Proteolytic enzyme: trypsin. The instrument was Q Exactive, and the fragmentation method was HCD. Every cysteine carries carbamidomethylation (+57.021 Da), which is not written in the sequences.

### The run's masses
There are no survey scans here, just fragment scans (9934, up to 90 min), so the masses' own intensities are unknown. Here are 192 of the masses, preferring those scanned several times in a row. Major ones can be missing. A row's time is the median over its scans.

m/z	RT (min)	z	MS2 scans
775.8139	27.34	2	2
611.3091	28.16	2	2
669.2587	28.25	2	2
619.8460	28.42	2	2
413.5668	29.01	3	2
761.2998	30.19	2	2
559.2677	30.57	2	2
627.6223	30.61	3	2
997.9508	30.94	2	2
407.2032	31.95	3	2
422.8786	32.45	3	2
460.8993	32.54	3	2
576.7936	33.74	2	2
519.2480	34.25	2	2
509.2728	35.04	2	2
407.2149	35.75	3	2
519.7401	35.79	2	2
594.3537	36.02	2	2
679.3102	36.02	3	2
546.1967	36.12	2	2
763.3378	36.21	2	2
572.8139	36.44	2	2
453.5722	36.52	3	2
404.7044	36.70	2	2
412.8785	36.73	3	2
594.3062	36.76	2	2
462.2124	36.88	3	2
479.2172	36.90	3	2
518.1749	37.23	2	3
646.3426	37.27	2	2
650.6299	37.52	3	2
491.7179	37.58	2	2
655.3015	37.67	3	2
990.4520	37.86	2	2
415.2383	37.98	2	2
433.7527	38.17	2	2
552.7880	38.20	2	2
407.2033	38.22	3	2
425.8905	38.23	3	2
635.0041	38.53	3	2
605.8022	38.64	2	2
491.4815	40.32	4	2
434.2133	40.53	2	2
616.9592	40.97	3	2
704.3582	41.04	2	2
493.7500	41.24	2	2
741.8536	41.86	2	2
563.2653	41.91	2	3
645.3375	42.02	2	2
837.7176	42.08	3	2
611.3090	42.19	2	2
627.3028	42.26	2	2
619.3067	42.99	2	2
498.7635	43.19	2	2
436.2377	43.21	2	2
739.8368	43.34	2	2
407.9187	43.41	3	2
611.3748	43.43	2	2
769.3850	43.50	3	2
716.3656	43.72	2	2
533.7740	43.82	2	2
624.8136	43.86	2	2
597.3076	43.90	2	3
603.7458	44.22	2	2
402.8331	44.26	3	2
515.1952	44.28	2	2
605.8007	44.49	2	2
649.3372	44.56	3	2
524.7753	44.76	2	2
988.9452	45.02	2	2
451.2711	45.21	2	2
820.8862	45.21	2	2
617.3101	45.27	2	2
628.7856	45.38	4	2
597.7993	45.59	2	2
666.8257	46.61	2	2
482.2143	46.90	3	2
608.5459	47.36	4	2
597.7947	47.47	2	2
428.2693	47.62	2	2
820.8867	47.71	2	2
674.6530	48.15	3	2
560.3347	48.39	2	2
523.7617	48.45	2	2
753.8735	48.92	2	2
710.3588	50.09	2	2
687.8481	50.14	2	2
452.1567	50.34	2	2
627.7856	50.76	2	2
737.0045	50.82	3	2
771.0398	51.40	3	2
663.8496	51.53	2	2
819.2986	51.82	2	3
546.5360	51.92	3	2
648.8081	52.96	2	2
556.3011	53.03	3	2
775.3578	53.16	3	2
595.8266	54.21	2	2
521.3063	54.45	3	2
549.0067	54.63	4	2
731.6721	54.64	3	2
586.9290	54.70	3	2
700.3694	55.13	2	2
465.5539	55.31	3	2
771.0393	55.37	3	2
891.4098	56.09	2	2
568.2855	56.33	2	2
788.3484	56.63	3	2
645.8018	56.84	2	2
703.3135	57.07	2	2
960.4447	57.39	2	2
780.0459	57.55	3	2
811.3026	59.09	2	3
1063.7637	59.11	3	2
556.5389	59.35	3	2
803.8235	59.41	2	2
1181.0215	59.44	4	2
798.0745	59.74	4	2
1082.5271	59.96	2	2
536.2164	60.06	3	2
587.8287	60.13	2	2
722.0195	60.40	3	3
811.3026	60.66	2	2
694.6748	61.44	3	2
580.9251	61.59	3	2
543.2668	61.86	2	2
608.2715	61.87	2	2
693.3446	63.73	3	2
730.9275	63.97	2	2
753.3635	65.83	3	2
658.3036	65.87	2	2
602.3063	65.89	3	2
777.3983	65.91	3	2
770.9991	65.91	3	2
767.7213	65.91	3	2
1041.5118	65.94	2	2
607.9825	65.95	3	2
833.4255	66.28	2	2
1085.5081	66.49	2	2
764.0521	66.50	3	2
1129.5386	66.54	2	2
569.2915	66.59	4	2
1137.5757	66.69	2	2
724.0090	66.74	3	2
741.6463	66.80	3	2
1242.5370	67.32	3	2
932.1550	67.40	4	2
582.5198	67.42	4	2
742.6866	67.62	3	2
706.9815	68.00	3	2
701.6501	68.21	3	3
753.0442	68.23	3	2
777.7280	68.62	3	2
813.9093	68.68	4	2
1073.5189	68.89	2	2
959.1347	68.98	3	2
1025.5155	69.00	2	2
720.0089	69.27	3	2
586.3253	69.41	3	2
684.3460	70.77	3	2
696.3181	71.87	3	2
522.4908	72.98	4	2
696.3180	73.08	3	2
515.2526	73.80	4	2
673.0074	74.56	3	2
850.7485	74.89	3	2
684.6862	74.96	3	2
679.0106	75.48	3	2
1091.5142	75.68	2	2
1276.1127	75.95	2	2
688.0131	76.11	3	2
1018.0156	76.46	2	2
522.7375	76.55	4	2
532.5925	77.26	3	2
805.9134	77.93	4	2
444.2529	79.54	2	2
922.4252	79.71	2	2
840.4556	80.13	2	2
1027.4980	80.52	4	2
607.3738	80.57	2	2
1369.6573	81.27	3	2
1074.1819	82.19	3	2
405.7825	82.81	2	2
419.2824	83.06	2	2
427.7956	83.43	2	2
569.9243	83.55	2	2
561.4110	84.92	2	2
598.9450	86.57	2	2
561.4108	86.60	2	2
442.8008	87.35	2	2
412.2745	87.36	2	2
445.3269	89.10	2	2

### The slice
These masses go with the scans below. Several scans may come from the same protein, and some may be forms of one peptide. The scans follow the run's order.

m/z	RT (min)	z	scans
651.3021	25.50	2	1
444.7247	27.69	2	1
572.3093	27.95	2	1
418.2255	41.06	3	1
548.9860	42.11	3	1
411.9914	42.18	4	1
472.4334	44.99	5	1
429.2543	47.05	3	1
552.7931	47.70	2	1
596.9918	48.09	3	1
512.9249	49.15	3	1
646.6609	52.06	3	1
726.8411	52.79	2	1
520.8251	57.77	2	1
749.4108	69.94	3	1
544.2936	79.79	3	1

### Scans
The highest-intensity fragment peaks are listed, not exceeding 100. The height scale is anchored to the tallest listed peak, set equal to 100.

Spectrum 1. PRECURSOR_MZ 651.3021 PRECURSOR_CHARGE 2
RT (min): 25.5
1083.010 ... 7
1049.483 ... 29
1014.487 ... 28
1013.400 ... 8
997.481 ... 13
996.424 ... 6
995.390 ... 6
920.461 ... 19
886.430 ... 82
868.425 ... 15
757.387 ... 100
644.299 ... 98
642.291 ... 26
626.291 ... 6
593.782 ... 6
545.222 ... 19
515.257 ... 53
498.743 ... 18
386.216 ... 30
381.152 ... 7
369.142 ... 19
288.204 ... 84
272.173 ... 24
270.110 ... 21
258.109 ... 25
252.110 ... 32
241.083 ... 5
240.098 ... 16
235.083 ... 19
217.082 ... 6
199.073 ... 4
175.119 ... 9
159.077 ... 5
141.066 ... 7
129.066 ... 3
Fragment ions:
b2-H2O: 141.066
b2: 159.077
y1: 175.119
internal SE-H2O: 199.073
internal SE: 217.082
internal EQ-H2O: 240.098
internal EQ: 258.109
b3-H2O: 270.110
y2: 272.173
y3: 386.216
y8-H2O++: 498.743
y4: 515.257
b5: 545.222
y5-H2O: 626.291
y5: 644.299
y6: 757.387
y7-H2O: 868.425
y7: 886.430
b9-NH3: 1013.400
y8: 1014.487
Peptide call: ASEQEIEENPR
How sure: 0.99

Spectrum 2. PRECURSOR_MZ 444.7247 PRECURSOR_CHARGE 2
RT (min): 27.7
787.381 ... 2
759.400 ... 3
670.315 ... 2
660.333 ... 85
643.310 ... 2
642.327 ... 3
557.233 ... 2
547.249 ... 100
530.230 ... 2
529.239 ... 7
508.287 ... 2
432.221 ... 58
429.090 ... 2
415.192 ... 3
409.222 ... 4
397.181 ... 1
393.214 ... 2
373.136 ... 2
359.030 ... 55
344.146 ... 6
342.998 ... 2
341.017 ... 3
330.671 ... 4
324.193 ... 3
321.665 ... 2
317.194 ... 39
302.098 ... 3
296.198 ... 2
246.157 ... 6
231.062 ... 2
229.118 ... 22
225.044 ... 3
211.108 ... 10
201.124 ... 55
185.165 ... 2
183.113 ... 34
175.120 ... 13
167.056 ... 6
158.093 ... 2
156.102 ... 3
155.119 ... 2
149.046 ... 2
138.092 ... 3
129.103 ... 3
Fragment ions:
y1-NH3: 158.093
y1: 175.120
a2: 201.124
b2-H2O: 211.108
b2: 229.118
internal DD: 231.062
y2: 246.157
internal DDA: 302.098
y3: 317.194
y6-H2O++: 321.665
b3-H2O: 324.193
y6++: 330.671
internal LDD: 344.146
internal DDAA: 373.136
y4-NH3: 415.192
y4: 432.221
y5-H2O: 529.239
y5: 547.249
y6-H2O: 642.327
y6-NH3: 643.310
y6: 660.333
y7: 759.400
Peptide call: EVLDDAAR
How sure: 0.99

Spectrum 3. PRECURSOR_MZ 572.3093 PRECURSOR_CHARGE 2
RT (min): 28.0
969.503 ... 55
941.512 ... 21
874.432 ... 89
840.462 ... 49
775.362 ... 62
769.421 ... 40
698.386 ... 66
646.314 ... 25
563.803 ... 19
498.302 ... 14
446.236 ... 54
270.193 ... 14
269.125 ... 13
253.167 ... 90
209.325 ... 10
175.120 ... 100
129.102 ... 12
Fragment ions:
y1: 175.120
b2-NH3: 253.167
b2: 270.193
y4: 446.236
b4: 498.302
prec-NH3++: 563.803
y6: 646.314
b6: 698.386
b7: 769.421
y7: 775.362
b8: 840.462
y8: 874.432
a9: 941.512
b9: 969.503
Peptide call: LRVEAEAAER
How sure: 0.99

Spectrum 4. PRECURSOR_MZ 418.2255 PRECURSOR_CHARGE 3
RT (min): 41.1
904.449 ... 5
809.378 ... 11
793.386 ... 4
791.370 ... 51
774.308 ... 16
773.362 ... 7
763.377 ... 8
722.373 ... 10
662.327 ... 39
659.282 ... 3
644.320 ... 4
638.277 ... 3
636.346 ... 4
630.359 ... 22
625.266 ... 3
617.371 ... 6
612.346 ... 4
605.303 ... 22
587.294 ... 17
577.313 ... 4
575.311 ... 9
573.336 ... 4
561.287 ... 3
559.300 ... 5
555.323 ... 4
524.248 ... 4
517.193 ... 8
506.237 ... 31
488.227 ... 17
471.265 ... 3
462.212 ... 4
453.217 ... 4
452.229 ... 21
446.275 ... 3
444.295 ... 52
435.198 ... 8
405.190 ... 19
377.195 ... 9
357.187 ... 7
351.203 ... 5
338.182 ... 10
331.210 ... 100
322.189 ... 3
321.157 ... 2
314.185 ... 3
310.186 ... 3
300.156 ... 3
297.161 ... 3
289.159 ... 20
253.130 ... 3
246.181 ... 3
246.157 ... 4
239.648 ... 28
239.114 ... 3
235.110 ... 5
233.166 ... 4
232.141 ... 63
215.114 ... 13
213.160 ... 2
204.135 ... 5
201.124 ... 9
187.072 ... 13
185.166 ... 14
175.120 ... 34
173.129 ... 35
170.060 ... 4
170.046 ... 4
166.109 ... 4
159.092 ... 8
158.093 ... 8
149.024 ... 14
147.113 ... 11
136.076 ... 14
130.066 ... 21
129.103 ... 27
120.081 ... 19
Fragment ions:
y1-NH3: 158.093
y3++: 166.109
internal TV-CO: 173.129
y1: 175.120
internal LV-CO: 185.166
b2: 187.072
internal TV: 201.124
internal LV: 213.160
y2-NH3: 215.114
y2: 232.141
internal HT: 239.114
internal GEL: 300.156
y3-NH3: 314.185
y3: 331.210
internal VHT: 338.182
b8++: 405.190
y4: 444.295
b5-H2O: 506.237
b5: 524.248
y5-H2O: 555.323
y5: 573.336
b6-H2O: 605.303
y6-H2O: 612.346
y6: 630.359
b7-H2O: 662.327
b8-H2O: 791.370
b8: 809.378
b9-H2O: 904.449
Peptide call: EGVHTVGELVGR
How sure: 0.99

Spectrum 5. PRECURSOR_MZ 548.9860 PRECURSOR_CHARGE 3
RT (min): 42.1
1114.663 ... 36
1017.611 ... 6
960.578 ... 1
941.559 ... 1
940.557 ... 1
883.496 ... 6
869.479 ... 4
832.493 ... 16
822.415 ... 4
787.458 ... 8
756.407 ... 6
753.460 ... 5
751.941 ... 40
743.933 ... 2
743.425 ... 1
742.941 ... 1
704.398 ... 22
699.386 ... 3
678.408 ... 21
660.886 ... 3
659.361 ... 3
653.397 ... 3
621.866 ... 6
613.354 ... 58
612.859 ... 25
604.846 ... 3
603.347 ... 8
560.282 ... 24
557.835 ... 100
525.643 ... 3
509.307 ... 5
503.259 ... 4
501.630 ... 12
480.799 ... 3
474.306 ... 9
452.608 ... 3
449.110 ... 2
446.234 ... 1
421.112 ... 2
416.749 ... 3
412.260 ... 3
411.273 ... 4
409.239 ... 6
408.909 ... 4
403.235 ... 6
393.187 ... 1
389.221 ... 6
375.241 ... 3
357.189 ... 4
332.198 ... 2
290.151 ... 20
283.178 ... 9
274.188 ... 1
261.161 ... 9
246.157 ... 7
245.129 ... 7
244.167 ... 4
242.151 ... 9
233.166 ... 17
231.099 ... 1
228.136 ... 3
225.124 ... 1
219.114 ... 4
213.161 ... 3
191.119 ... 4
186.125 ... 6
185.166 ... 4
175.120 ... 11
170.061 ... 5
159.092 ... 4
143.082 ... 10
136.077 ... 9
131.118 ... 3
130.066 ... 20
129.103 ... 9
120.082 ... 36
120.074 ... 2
Fragment ions:
Imm-F: 120.082
b2: 143.082
y1: 175.120
internal LV-CO: 185.166
internal GK: 186.125
internal AF-CO: 191.119
internal LV: 213.161
internal AF: 219.114
internal TE: 231.099
internal FL-CO: 233.166
internal LQ: 242.151
internal FL: 261.161
y2: 274.188
internal PGK: 283.178
b3: 290.151
internal AFL: 332.198
a4: 375.241
internal FLQ: 389.221
b4: 403.235
internal PGKK: 411.273
y7++: 416.749
y12+++: 452.608
y4: 474.306
y8++: 480.799
y13+++: 501.630
y9++: 509.307
y10++: 557.835
y5: 603.347
y11-H2O++: 612.859
y11-NH3++: 613.354
y11++: 621.866
y12++: 678.408
y6: 704.398
y13-H2O++: 742.941
y13-NH3++: 743.425
y13-NH3++ isotope: 743.933
y13++: 751.941
y14++: 787.458
y7: 832.493
b9: 941.559
y9: 1017.611
y10: 1114.663
Peptide call: AAFLQPGKKTESLVR
How sure: 0.99

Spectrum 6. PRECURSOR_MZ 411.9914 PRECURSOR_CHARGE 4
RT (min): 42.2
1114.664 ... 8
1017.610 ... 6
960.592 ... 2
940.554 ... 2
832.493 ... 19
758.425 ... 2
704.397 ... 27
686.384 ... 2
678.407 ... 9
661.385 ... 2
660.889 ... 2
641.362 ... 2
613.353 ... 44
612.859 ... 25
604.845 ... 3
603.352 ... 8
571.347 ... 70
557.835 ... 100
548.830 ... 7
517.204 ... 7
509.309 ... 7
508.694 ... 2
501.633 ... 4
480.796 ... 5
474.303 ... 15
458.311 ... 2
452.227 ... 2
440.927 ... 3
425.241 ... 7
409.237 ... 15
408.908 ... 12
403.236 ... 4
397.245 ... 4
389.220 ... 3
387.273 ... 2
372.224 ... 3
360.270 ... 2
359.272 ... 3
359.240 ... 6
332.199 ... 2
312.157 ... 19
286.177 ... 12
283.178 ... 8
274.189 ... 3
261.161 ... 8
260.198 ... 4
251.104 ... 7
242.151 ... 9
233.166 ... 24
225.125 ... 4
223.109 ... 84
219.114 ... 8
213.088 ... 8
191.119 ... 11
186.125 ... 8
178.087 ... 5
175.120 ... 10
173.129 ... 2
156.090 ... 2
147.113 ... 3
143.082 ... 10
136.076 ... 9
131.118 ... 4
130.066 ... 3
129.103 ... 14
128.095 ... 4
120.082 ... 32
The same neutral mass as scan 5, at another charge and at about the same time. Recurring here: that scan's y7, y8++, y9, y9++, y10, y10++, y12++ and y13+++.
Fragment ions:
Imm-F: 120.082
b2: 143.082
y1: 175.120
internal GK: 186.125
internal AF-CO: 191.119
internal AF: 219.114
internal FL-CO: 233.166
internal LQ: 242.151
internal FL: 261.161
y2: 274.189
internal PGK: 283.178
internal AFL: 332.199
y10+++: 372.224
y3: 387.273
internal FLQ: 389.220
b4: 403.236
y4: 474.303
y8++: 480.796
y13+++: 501.633
y9++: 509.309
y10-H2O++: 548.830
y10++: 557.835
y5: 603.352
y11-H2O++: 612.859
y11-NH3++: 613.353
internal PGKKTE: 641.362
y12++: 678.407
b13++: 686.384
y6: 704.397
y7: 832.493
y8: 960.592
y9: 1017.610
y10: 1114.664
Peptide call: AAFLQPGKKTESLVR
How sure: 0.99

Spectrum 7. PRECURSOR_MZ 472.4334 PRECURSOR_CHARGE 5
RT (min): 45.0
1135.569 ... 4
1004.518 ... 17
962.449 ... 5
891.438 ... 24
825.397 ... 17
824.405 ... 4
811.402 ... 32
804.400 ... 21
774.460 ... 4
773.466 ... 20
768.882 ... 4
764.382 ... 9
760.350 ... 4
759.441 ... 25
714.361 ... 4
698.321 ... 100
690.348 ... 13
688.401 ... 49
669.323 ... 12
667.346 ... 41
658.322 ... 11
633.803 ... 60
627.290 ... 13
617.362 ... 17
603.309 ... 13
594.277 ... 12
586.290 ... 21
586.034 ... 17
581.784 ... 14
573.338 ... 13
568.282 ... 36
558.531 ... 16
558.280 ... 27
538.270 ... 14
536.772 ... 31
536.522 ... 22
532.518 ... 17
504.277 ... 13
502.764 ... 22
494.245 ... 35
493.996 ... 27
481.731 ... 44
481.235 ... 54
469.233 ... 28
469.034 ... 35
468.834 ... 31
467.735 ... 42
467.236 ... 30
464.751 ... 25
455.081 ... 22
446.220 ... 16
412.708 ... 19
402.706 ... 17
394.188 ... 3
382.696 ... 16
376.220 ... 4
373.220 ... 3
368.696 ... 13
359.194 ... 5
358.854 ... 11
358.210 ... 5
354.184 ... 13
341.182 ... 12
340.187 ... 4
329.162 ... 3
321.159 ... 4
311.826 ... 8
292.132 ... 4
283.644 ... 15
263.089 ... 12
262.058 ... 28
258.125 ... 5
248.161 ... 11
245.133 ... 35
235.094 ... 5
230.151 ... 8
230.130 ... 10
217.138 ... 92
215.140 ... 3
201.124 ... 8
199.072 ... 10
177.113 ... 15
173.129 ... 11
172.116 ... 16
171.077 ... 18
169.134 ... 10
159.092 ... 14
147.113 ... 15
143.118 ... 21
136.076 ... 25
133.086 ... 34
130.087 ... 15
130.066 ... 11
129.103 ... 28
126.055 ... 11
Fragment ions:
y1-H2O: 129.103
y1-NH3: 130.087
Imm-Y: 136.076
y1: 147.113
b2-NH3: 199.072
y2-H2O: 230.151
y2: 248.161
y3-H2O: 358.210
y3-NH3: 359.194
y3: 376.220
y6-NH3++: 394.188
y6++: 402.706
b8-H2O++: 412.708
y7++: 446.220
prec-H2O^5: 468.834
prec-NH3^5: 469.034
prec-NH3^5 isotope: 469.233
b9-H2O++: 481.235
b9-NH3++: 481.731
y8-NH3++: 494.245
y8++: 502.764
y4: 504.277
b10-NH3++: 538.270
y9++: 568.282
y10++: 633.803
y16+++: 658.322
y5: 667.346
y11++: 690.348
b14-H2O++: 768.882
y6: 804.400
b8-H2O: 824.405
y7: 891.438
b9-NH3: 962.449
y8: 1004.518
y9: 1135.569
Peptide call: QSGIGRENHLMMLSHYQQTK
How sure: 0.99

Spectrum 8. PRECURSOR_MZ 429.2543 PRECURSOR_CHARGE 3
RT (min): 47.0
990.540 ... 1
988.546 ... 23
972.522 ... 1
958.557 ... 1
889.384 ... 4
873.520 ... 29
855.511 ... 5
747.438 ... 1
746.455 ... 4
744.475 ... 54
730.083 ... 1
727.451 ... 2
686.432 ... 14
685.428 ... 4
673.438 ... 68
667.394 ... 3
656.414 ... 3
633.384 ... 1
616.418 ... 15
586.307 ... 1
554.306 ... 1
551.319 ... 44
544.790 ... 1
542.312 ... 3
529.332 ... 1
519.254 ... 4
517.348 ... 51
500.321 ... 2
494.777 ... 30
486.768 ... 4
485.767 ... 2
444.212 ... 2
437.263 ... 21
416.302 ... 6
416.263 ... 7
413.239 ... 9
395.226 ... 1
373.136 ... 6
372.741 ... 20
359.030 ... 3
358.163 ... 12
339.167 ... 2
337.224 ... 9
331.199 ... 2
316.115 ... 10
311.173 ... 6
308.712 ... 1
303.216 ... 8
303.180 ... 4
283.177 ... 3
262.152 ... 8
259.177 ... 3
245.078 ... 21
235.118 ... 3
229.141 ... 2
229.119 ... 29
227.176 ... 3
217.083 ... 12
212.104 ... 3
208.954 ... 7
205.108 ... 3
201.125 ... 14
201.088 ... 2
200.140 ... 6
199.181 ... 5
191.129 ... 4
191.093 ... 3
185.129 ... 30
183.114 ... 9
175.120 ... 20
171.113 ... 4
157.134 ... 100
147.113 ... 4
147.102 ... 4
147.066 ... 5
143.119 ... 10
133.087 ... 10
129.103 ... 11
Fragment ions:
a2: 157.134
y1: 175.120
internal VT-H2O: 183.114
b2: 185.129
internal IL-CO: 199.181
y3-NH3++: 200.140
internal EA: 201.088
internal VT: 201.125
internal DE-CO: 217.083
internal IL: 227.176
internal LD: 229.119
internal DE: 245.078
y4++: 259.177
y2: 303.216
y5++: 308.712
internal DEA: 316.115
y6++: 337.224
internal LDE: 358.163
y7++: 372.741
internal DEAG: 373.136
b4-H2O: 395.226
b4: 413.239
y3: 416.302
y8++: 437.263
y9-H2O++: 485.767
y9++: 494.777
y4-NH3: 500.321
y4: 517.348
y10-H2O++: 542.312
y10++: 551.319
y5: 616.418
y6-NH3: 656.414
y6: 673.438
y7-NH3: 727.451
y7: 744.475
y8-H2O: 855.511
y8: 873.520
y9: 988.546
Peptide call: AILDEAGVTIKR
How sure: 0.99

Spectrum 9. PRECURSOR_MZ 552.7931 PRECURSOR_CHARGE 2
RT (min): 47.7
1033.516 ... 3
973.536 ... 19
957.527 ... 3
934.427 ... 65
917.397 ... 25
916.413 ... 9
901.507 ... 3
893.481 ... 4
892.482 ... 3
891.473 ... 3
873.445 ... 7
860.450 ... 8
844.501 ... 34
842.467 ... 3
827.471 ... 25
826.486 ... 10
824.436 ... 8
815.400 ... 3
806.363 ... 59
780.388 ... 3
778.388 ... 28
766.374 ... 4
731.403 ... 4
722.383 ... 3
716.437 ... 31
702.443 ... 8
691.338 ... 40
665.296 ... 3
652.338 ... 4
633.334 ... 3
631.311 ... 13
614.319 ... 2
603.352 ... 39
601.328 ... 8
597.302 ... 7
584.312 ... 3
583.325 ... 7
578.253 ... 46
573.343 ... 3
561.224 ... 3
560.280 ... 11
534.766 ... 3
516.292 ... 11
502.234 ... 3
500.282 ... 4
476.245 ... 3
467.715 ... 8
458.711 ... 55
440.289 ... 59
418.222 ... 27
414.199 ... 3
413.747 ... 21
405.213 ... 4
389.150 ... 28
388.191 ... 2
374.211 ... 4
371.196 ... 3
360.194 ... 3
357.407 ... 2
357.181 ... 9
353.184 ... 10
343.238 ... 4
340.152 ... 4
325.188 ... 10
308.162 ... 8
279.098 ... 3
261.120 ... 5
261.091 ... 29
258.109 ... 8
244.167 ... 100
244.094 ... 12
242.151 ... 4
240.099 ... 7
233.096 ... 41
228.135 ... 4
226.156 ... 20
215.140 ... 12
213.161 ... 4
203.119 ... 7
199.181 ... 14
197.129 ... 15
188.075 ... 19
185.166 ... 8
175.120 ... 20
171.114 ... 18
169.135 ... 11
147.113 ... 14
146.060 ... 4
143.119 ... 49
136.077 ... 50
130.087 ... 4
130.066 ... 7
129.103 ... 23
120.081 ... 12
Fragment ions:
y1-H2O: 129.103
y1-NH3: 130.087
Imm-Y: 136.077
y1: 147.113
y2-H2O: 226.156
a2: 233.096
y2: 244.167
b2: 261.091
y3: 343.238
internal EQL-H2O: 353.184
internal YPV: 360.194
internal EQL: 371.196
internal LYP: 374.211
b3: 389.150
internal QLY: 405.213
y4: 440.289
b4: 502.234
y5: 603.352
b5: 665.296
y6: 716.437
y7-NH3: 827.471
y7: 844.501
y8: 973.536
Peptide call: MEQLYPVPK
How sure: 0.99
Likely also present: NPLFDAAQAR (2+, m/z 551.79): y1 175.120, b3 325.188, y5 516.292, y7 778.388, y8 891.473

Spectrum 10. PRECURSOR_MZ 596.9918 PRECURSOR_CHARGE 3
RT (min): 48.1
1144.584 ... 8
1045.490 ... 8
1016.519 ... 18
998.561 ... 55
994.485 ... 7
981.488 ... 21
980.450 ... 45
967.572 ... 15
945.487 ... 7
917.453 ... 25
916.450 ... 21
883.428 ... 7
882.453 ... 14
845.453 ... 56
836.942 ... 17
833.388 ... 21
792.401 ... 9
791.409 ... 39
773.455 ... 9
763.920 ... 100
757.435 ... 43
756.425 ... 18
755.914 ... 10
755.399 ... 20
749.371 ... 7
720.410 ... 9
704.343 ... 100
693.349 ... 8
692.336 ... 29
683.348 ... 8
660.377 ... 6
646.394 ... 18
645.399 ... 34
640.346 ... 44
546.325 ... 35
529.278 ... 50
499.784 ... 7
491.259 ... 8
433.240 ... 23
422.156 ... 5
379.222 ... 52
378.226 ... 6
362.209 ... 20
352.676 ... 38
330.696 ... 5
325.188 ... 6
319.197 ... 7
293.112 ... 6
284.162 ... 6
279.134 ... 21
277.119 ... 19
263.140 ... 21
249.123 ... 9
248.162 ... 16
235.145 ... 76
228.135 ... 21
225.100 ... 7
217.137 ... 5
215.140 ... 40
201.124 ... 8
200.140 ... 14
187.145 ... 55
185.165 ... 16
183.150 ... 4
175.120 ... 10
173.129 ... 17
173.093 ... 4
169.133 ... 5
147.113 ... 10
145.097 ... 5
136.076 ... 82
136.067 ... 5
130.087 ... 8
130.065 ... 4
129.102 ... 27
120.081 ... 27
Fragment ions:
y1-H2O: 129.102
y1-NH3: 130.087
Imm-Y: 136.076
internal AT-CO: 145.097
y1: 147.113
internal AT: 173.093
internal QV-CO: 200.140
internal QV: 228.135
a2: 235.145
y2: 248.162
b2: 263.140
y3: 319.197
y7-H2O++: 378.226
y4: 433.240
y10++: 499.784
y5: 546.325
y6: 645.399
y14++: 720.410
y15-NH3++: 755.399
y7-NH3: 756.425
y15++: 763.920
y7: 773.455
b7: 791.409
y16-NH3++: 836.942
y16++: 845.453
b9: 945.487
y10: 998.561
b10: 1016.519
b11: 1144.584
Peptide call: VYSGRIDPGAQVLNATK
How sure: 0.99

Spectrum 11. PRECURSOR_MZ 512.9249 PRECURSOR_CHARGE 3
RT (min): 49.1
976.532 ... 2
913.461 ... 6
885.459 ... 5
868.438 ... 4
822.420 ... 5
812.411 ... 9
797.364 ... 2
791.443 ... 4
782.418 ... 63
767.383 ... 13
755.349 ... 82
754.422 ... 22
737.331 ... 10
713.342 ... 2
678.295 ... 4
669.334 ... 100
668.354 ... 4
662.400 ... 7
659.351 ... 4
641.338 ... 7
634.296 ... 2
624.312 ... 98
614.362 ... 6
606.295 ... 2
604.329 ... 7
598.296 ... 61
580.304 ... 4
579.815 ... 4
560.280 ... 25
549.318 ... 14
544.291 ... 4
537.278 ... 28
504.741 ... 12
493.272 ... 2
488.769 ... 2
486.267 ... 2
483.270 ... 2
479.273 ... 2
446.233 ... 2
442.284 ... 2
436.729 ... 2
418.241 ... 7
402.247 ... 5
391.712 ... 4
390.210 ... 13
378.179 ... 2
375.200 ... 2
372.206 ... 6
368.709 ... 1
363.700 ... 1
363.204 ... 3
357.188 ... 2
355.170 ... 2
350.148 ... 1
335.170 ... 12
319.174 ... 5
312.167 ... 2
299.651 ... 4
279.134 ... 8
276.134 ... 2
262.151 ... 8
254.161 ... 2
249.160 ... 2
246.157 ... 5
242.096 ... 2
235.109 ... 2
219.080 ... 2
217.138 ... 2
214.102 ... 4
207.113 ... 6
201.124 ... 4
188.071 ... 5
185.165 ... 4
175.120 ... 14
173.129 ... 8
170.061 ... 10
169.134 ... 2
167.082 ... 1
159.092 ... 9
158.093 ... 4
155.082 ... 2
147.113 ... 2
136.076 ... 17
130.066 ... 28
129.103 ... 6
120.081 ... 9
Fragment ions:
Imm-F: 120.081
internal PG: 155.082
y1-NH3: 158.093
y1: 175.120
internal SF-CO: 207.113
internal MS: 219.080
internal SF: 235.109
b2: 254.161
y2: 262.151
internal FQ: 276.134
b6++: 299.651
b7++: 335.170
y6++: 378.179
y3: 390.210
b8++: 391.712
b5: 483.270
y4: 537.278
b6: 598.296
y5-H2O: 606.295
y5: 624.312
a7: 641.338
b7: 669.334
a8: 754.422
y6: 755.349
b8: 782.418
y7: 868.438
a9: 885.459
b9: 913.461
Peptide call: RPGTADAIMSFQSR
How sure: 0.99

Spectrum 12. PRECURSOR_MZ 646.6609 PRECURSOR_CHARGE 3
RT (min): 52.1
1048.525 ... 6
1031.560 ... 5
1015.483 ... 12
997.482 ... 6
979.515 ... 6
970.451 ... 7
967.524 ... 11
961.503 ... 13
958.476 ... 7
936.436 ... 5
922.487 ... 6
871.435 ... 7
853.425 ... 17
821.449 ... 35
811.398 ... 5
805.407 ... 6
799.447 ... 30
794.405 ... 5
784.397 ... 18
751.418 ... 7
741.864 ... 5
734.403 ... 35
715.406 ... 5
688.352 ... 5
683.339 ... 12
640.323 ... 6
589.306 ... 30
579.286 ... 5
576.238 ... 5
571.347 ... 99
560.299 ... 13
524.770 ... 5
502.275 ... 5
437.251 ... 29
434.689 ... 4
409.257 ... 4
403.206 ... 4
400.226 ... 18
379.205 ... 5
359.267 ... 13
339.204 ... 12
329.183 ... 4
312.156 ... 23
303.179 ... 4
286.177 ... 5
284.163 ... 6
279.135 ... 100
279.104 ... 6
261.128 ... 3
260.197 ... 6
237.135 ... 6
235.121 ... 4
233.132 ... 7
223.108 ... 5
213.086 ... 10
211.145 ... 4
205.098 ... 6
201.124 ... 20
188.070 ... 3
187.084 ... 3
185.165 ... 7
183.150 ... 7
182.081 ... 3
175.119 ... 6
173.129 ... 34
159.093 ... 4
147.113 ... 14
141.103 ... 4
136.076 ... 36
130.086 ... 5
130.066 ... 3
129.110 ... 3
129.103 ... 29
Fragment ions:
y1: 175.119
y2: 303.179
y7++: 400.226
y4: 502.275
y5: 589.306
prec-H2O+++: 640.323
b8: 683.339
y7: 799.447
b11: 970.451
Peptide call: SGGGVDPLTDAPAPISAQQR at M+1
How sure: 0.90

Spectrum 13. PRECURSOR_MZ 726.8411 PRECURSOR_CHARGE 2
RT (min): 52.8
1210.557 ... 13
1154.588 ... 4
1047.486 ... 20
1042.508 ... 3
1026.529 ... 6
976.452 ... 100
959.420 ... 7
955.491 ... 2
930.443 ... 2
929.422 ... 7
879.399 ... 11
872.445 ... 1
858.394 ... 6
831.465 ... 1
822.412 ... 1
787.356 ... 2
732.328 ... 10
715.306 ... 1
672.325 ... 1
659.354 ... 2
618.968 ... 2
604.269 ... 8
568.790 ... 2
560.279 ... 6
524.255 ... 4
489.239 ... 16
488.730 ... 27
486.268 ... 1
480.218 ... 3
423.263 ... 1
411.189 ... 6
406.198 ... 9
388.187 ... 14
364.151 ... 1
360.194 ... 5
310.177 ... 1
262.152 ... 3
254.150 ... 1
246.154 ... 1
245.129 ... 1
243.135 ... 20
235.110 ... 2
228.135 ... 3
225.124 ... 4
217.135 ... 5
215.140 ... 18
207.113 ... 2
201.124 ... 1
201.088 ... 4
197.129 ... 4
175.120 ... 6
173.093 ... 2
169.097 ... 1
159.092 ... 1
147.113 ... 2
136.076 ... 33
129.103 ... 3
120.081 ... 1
Fragment ions:
Imm-F: 120.081
Imm-Y: 136.076
internal AP: 169.097
internal AE-CO: 173.093
y1: 175.120
internal AE: 201.088
internal YA-CO: 207.113
a2: 215.140
internal PF-CO: 217.135
b2-H2O: 225.124
internal YA: 235.110
b2: 243.135
internal PF: 245.129
b3-H2O: 388.187
b3: 406.198
y8-NH3++: 480.218
y8++: 488.730
y4: 489.239
y5: 604.269
y6-NH3: 715.306
y6: 732.328
y7: 879.399
y8-NH3: 959.420
y8: 976.452
y9: 1047.486
y10: 1210.557
Peptide call: ELYAPFQDNAER
How sure: 0.99

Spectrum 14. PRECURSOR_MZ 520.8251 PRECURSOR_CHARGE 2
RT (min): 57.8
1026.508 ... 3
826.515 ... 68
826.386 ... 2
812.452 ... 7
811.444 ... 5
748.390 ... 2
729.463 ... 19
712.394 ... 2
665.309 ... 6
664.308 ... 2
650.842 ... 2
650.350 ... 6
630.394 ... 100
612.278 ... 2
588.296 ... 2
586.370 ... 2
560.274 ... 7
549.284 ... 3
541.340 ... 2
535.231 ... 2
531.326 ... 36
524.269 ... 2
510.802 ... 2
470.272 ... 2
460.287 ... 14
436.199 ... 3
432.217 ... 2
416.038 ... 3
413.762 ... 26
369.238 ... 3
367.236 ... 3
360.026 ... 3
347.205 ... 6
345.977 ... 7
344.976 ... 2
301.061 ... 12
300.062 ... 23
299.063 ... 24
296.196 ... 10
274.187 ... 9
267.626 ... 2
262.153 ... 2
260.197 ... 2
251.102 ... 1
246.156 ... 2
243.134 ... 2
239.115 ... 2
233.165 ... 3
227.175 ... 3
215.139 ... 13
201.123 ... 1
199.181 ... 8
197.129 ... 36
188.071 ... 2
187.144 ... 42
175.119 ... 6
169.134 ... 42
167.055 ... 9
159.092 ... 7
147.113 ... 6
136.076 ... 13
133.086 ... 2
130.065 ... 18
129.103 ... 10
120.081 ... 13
Fragment ions:
a2: 187.144
b2-H2O: 197.129
b2: 215.139
y2: 246.156
internal PVV: 296.196
y3: 347.205
internal PVVA: 367.236
y8++: 413.762
y4: 460.287
y5: 531.326
y6: 630.394
y7: 729.463
y8: 826.515
Peptide call: TIPVVALTRA
How sure: 0.99

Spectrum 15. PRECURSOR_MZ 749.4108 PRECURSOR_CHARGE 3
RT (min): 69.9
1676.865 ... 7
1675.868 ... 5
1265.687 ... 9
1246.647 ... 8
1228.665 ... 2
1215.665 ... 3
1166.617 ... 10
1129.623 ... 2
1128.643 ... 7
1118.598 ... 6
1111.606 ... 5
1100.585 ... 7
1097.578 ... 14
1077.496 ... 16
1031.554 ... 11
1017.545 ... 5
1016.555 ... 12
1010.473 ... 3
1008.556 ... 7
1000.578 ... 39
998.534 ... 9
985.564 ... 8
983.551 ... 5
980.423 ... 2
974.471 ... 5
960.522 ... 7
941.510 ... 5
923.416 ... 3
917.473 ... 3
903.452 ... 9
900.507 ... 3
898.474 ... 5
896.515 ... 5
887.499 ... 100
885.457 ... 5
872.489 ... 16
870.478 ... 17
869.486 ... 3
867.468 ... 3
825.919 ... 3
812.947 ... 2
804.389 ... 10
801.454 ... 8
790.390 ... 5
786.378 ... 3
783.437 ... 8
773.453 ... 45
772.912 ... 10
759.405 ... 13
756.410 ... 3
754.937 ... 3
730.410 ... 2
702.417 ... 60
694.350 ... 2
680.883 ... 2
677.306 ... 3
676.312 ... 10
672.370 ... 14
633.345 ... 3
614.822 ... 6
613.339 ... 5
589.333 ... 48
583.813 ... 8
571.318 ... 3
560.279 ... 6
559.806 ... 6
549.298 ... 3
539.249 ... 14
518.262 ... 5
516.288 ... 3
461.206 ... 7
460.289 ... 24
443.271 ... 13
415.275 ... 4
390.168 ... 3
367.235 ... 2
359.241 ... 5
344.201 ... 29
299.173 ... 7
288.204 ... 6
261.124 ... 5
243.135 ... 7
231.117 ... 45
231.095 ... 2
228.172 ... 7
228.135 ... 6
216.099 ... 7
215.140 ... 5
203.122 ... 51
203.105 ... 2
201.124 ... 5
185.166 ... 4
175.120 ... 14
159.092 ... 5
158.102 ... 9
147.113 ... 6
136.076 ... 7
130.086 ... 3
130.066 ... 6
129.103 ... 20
Fragment ions:
Imm-Y: 136.076
y1: 175.120
a2: 203.122
internal IE-CO: 215.140
internal SQ: 216.099
internal LN: 228.135
internal VK: 228.172
b2: 231.117
internal IE: 243.135
internal PY: 261.124
y2: 288.204
internal LNA: 299.173
b3: 344.201
y3: 359.241
internal PYE: 390.168
a4: 415.275
b4: 443.271
y4: 460.289
internal PYEA: 461.206
b9++: 516.288
internal KPYE: 518.262
b10++: 559.806
y5-H2O: 571.318
y5: 589.333
b11-H2O++: 614.822
y6: 702.417
b14++: 772.912
y7: 773.453
y8-H2O: 869.486
y8-NH3: 870.478
b16-NH3++: 885.457
y8: 887.499
b8: 960.522
y9-NH3: 983.551
y9: 1000.578
y18++: 1008.556
b9: 1031.554
b10-H2O: 1100.585
y10-NH3: 1111.606
b10: 1118.598
y10: 1128.643
y11: 1215.665
b11: 1246.647
y15: 1675.868
y15 isotope: 1676.865
Peptide call: MVIVKPYEASQLNAIETAIR
How sure: 0.99

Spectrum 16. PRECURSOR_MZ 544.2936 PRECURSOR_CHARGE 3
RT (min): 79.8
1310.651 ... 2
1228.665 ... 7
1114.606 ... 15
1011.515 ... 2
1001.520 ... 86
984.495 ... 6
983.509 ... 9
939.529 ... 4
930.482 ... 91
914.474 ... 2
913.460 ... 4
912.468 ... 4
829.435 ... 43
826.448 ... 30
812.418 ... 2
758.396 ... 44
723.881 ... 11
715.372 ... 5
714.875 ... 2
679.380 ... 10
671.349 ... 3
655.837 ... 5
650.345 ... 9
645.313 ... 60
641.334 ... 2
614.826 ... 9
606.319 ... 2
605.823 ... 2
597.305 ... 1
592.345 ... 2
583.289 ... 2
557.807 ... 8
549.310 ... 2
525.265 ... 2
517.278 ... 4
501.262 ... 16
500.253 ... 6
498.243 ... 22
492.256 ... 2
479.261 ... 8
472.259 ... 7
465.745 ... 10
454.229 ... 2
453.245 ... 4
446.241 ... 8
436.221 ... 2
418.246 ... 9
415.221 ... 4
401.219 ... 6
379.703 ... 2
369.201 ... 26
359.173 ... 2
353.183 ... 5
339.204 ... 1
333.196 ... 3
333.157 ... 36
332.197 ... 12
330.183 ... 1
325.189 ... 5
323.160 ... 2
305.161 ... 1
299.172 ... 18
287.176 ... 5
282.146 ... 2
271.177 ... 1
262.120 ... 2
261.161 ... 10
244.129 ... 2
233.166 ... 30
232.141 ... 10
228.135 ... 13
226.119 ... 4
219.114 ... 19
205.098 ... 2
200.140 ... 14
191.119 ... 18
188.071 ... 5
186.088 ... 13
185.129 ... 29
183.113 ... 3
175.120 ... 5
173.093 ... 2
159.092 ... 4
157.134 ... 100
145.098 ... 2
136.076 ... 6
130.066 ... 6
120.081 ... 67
Fragment ions:
Imm-F: 120.081
internal AT-CO: 145.098
a2: 157.134
internal AT: 173.093
y1: 175.120
b2: 185.129
internal AN: 186.088
internal FA-CO: 191.119
internal NL-CO: 200.140
internal FA: 219.114
internal ATA-H2O: 226.119
internal NL: 228.135
y2: 232.141
internal IF-CO: 233.166
internal ATA: 244.129
internal IF: 261.161
internal ANL: 299.172
y5++: 323.160
b3: 332.197
internal FAN: 333.157
y3: 369.201
y6++: 379.703
y7++: 415.221
internal IFAN: 446.241
y8++: 465.745
y9-H2O++: 492.256
y4: 498.243
b5-NH3: 500.253
y9++: 501.262
b5: 517.278
y10++: 557.807
y11-H2O++: 605.823
y11-NH3++: 606.319
y11++: 614.826
y5: 645.313
y12++: 650.345
y13-H2O++: 714.875
y13-NH3++: 715.372
y13++: 723.881
y6: 758.396
y7: 829.435
y8-H2O: 912.468
y8-NH3: 913.460
y8: 930.482
y9-H2O: 983.509
y9-NH3: 984.495
y9: 1001.520
y10: 1114.606
Peptide call: AIFANLATALFEHGR
How sure: 0.99

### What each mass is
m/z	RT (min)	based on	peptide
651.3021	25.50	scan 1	ASEQEIEENPR
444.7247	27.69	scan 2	EVLDDAAR
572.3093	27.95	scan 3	LRVEAEAAER
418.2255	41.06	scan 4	EGVHTVGELVGR
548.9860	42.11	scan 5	AAFLQPGKKTESLVR
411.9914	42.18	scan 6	AAFLQPGKKTESLVR
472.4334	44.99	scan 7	QSGIGRENHLMMLSHYQQTK
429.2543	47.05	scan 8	AILDEAGVTIKR
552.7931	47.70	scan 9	MEQLYPVPK
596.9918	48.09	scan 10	VYSGRIDPGAQVLNATK
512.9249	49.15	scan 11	RPGTADAIMSFQSR
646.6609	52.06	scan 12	SGGGVDPLTDAPAPISAQQR at M+1
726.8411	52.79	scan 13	ELYAPFQDNAER
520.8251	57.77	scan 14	TIPVVALTRA
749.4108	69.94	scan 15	MVIVKPYEASQLNAIETAIR
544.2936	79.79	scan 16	AIFANLATALFEHGR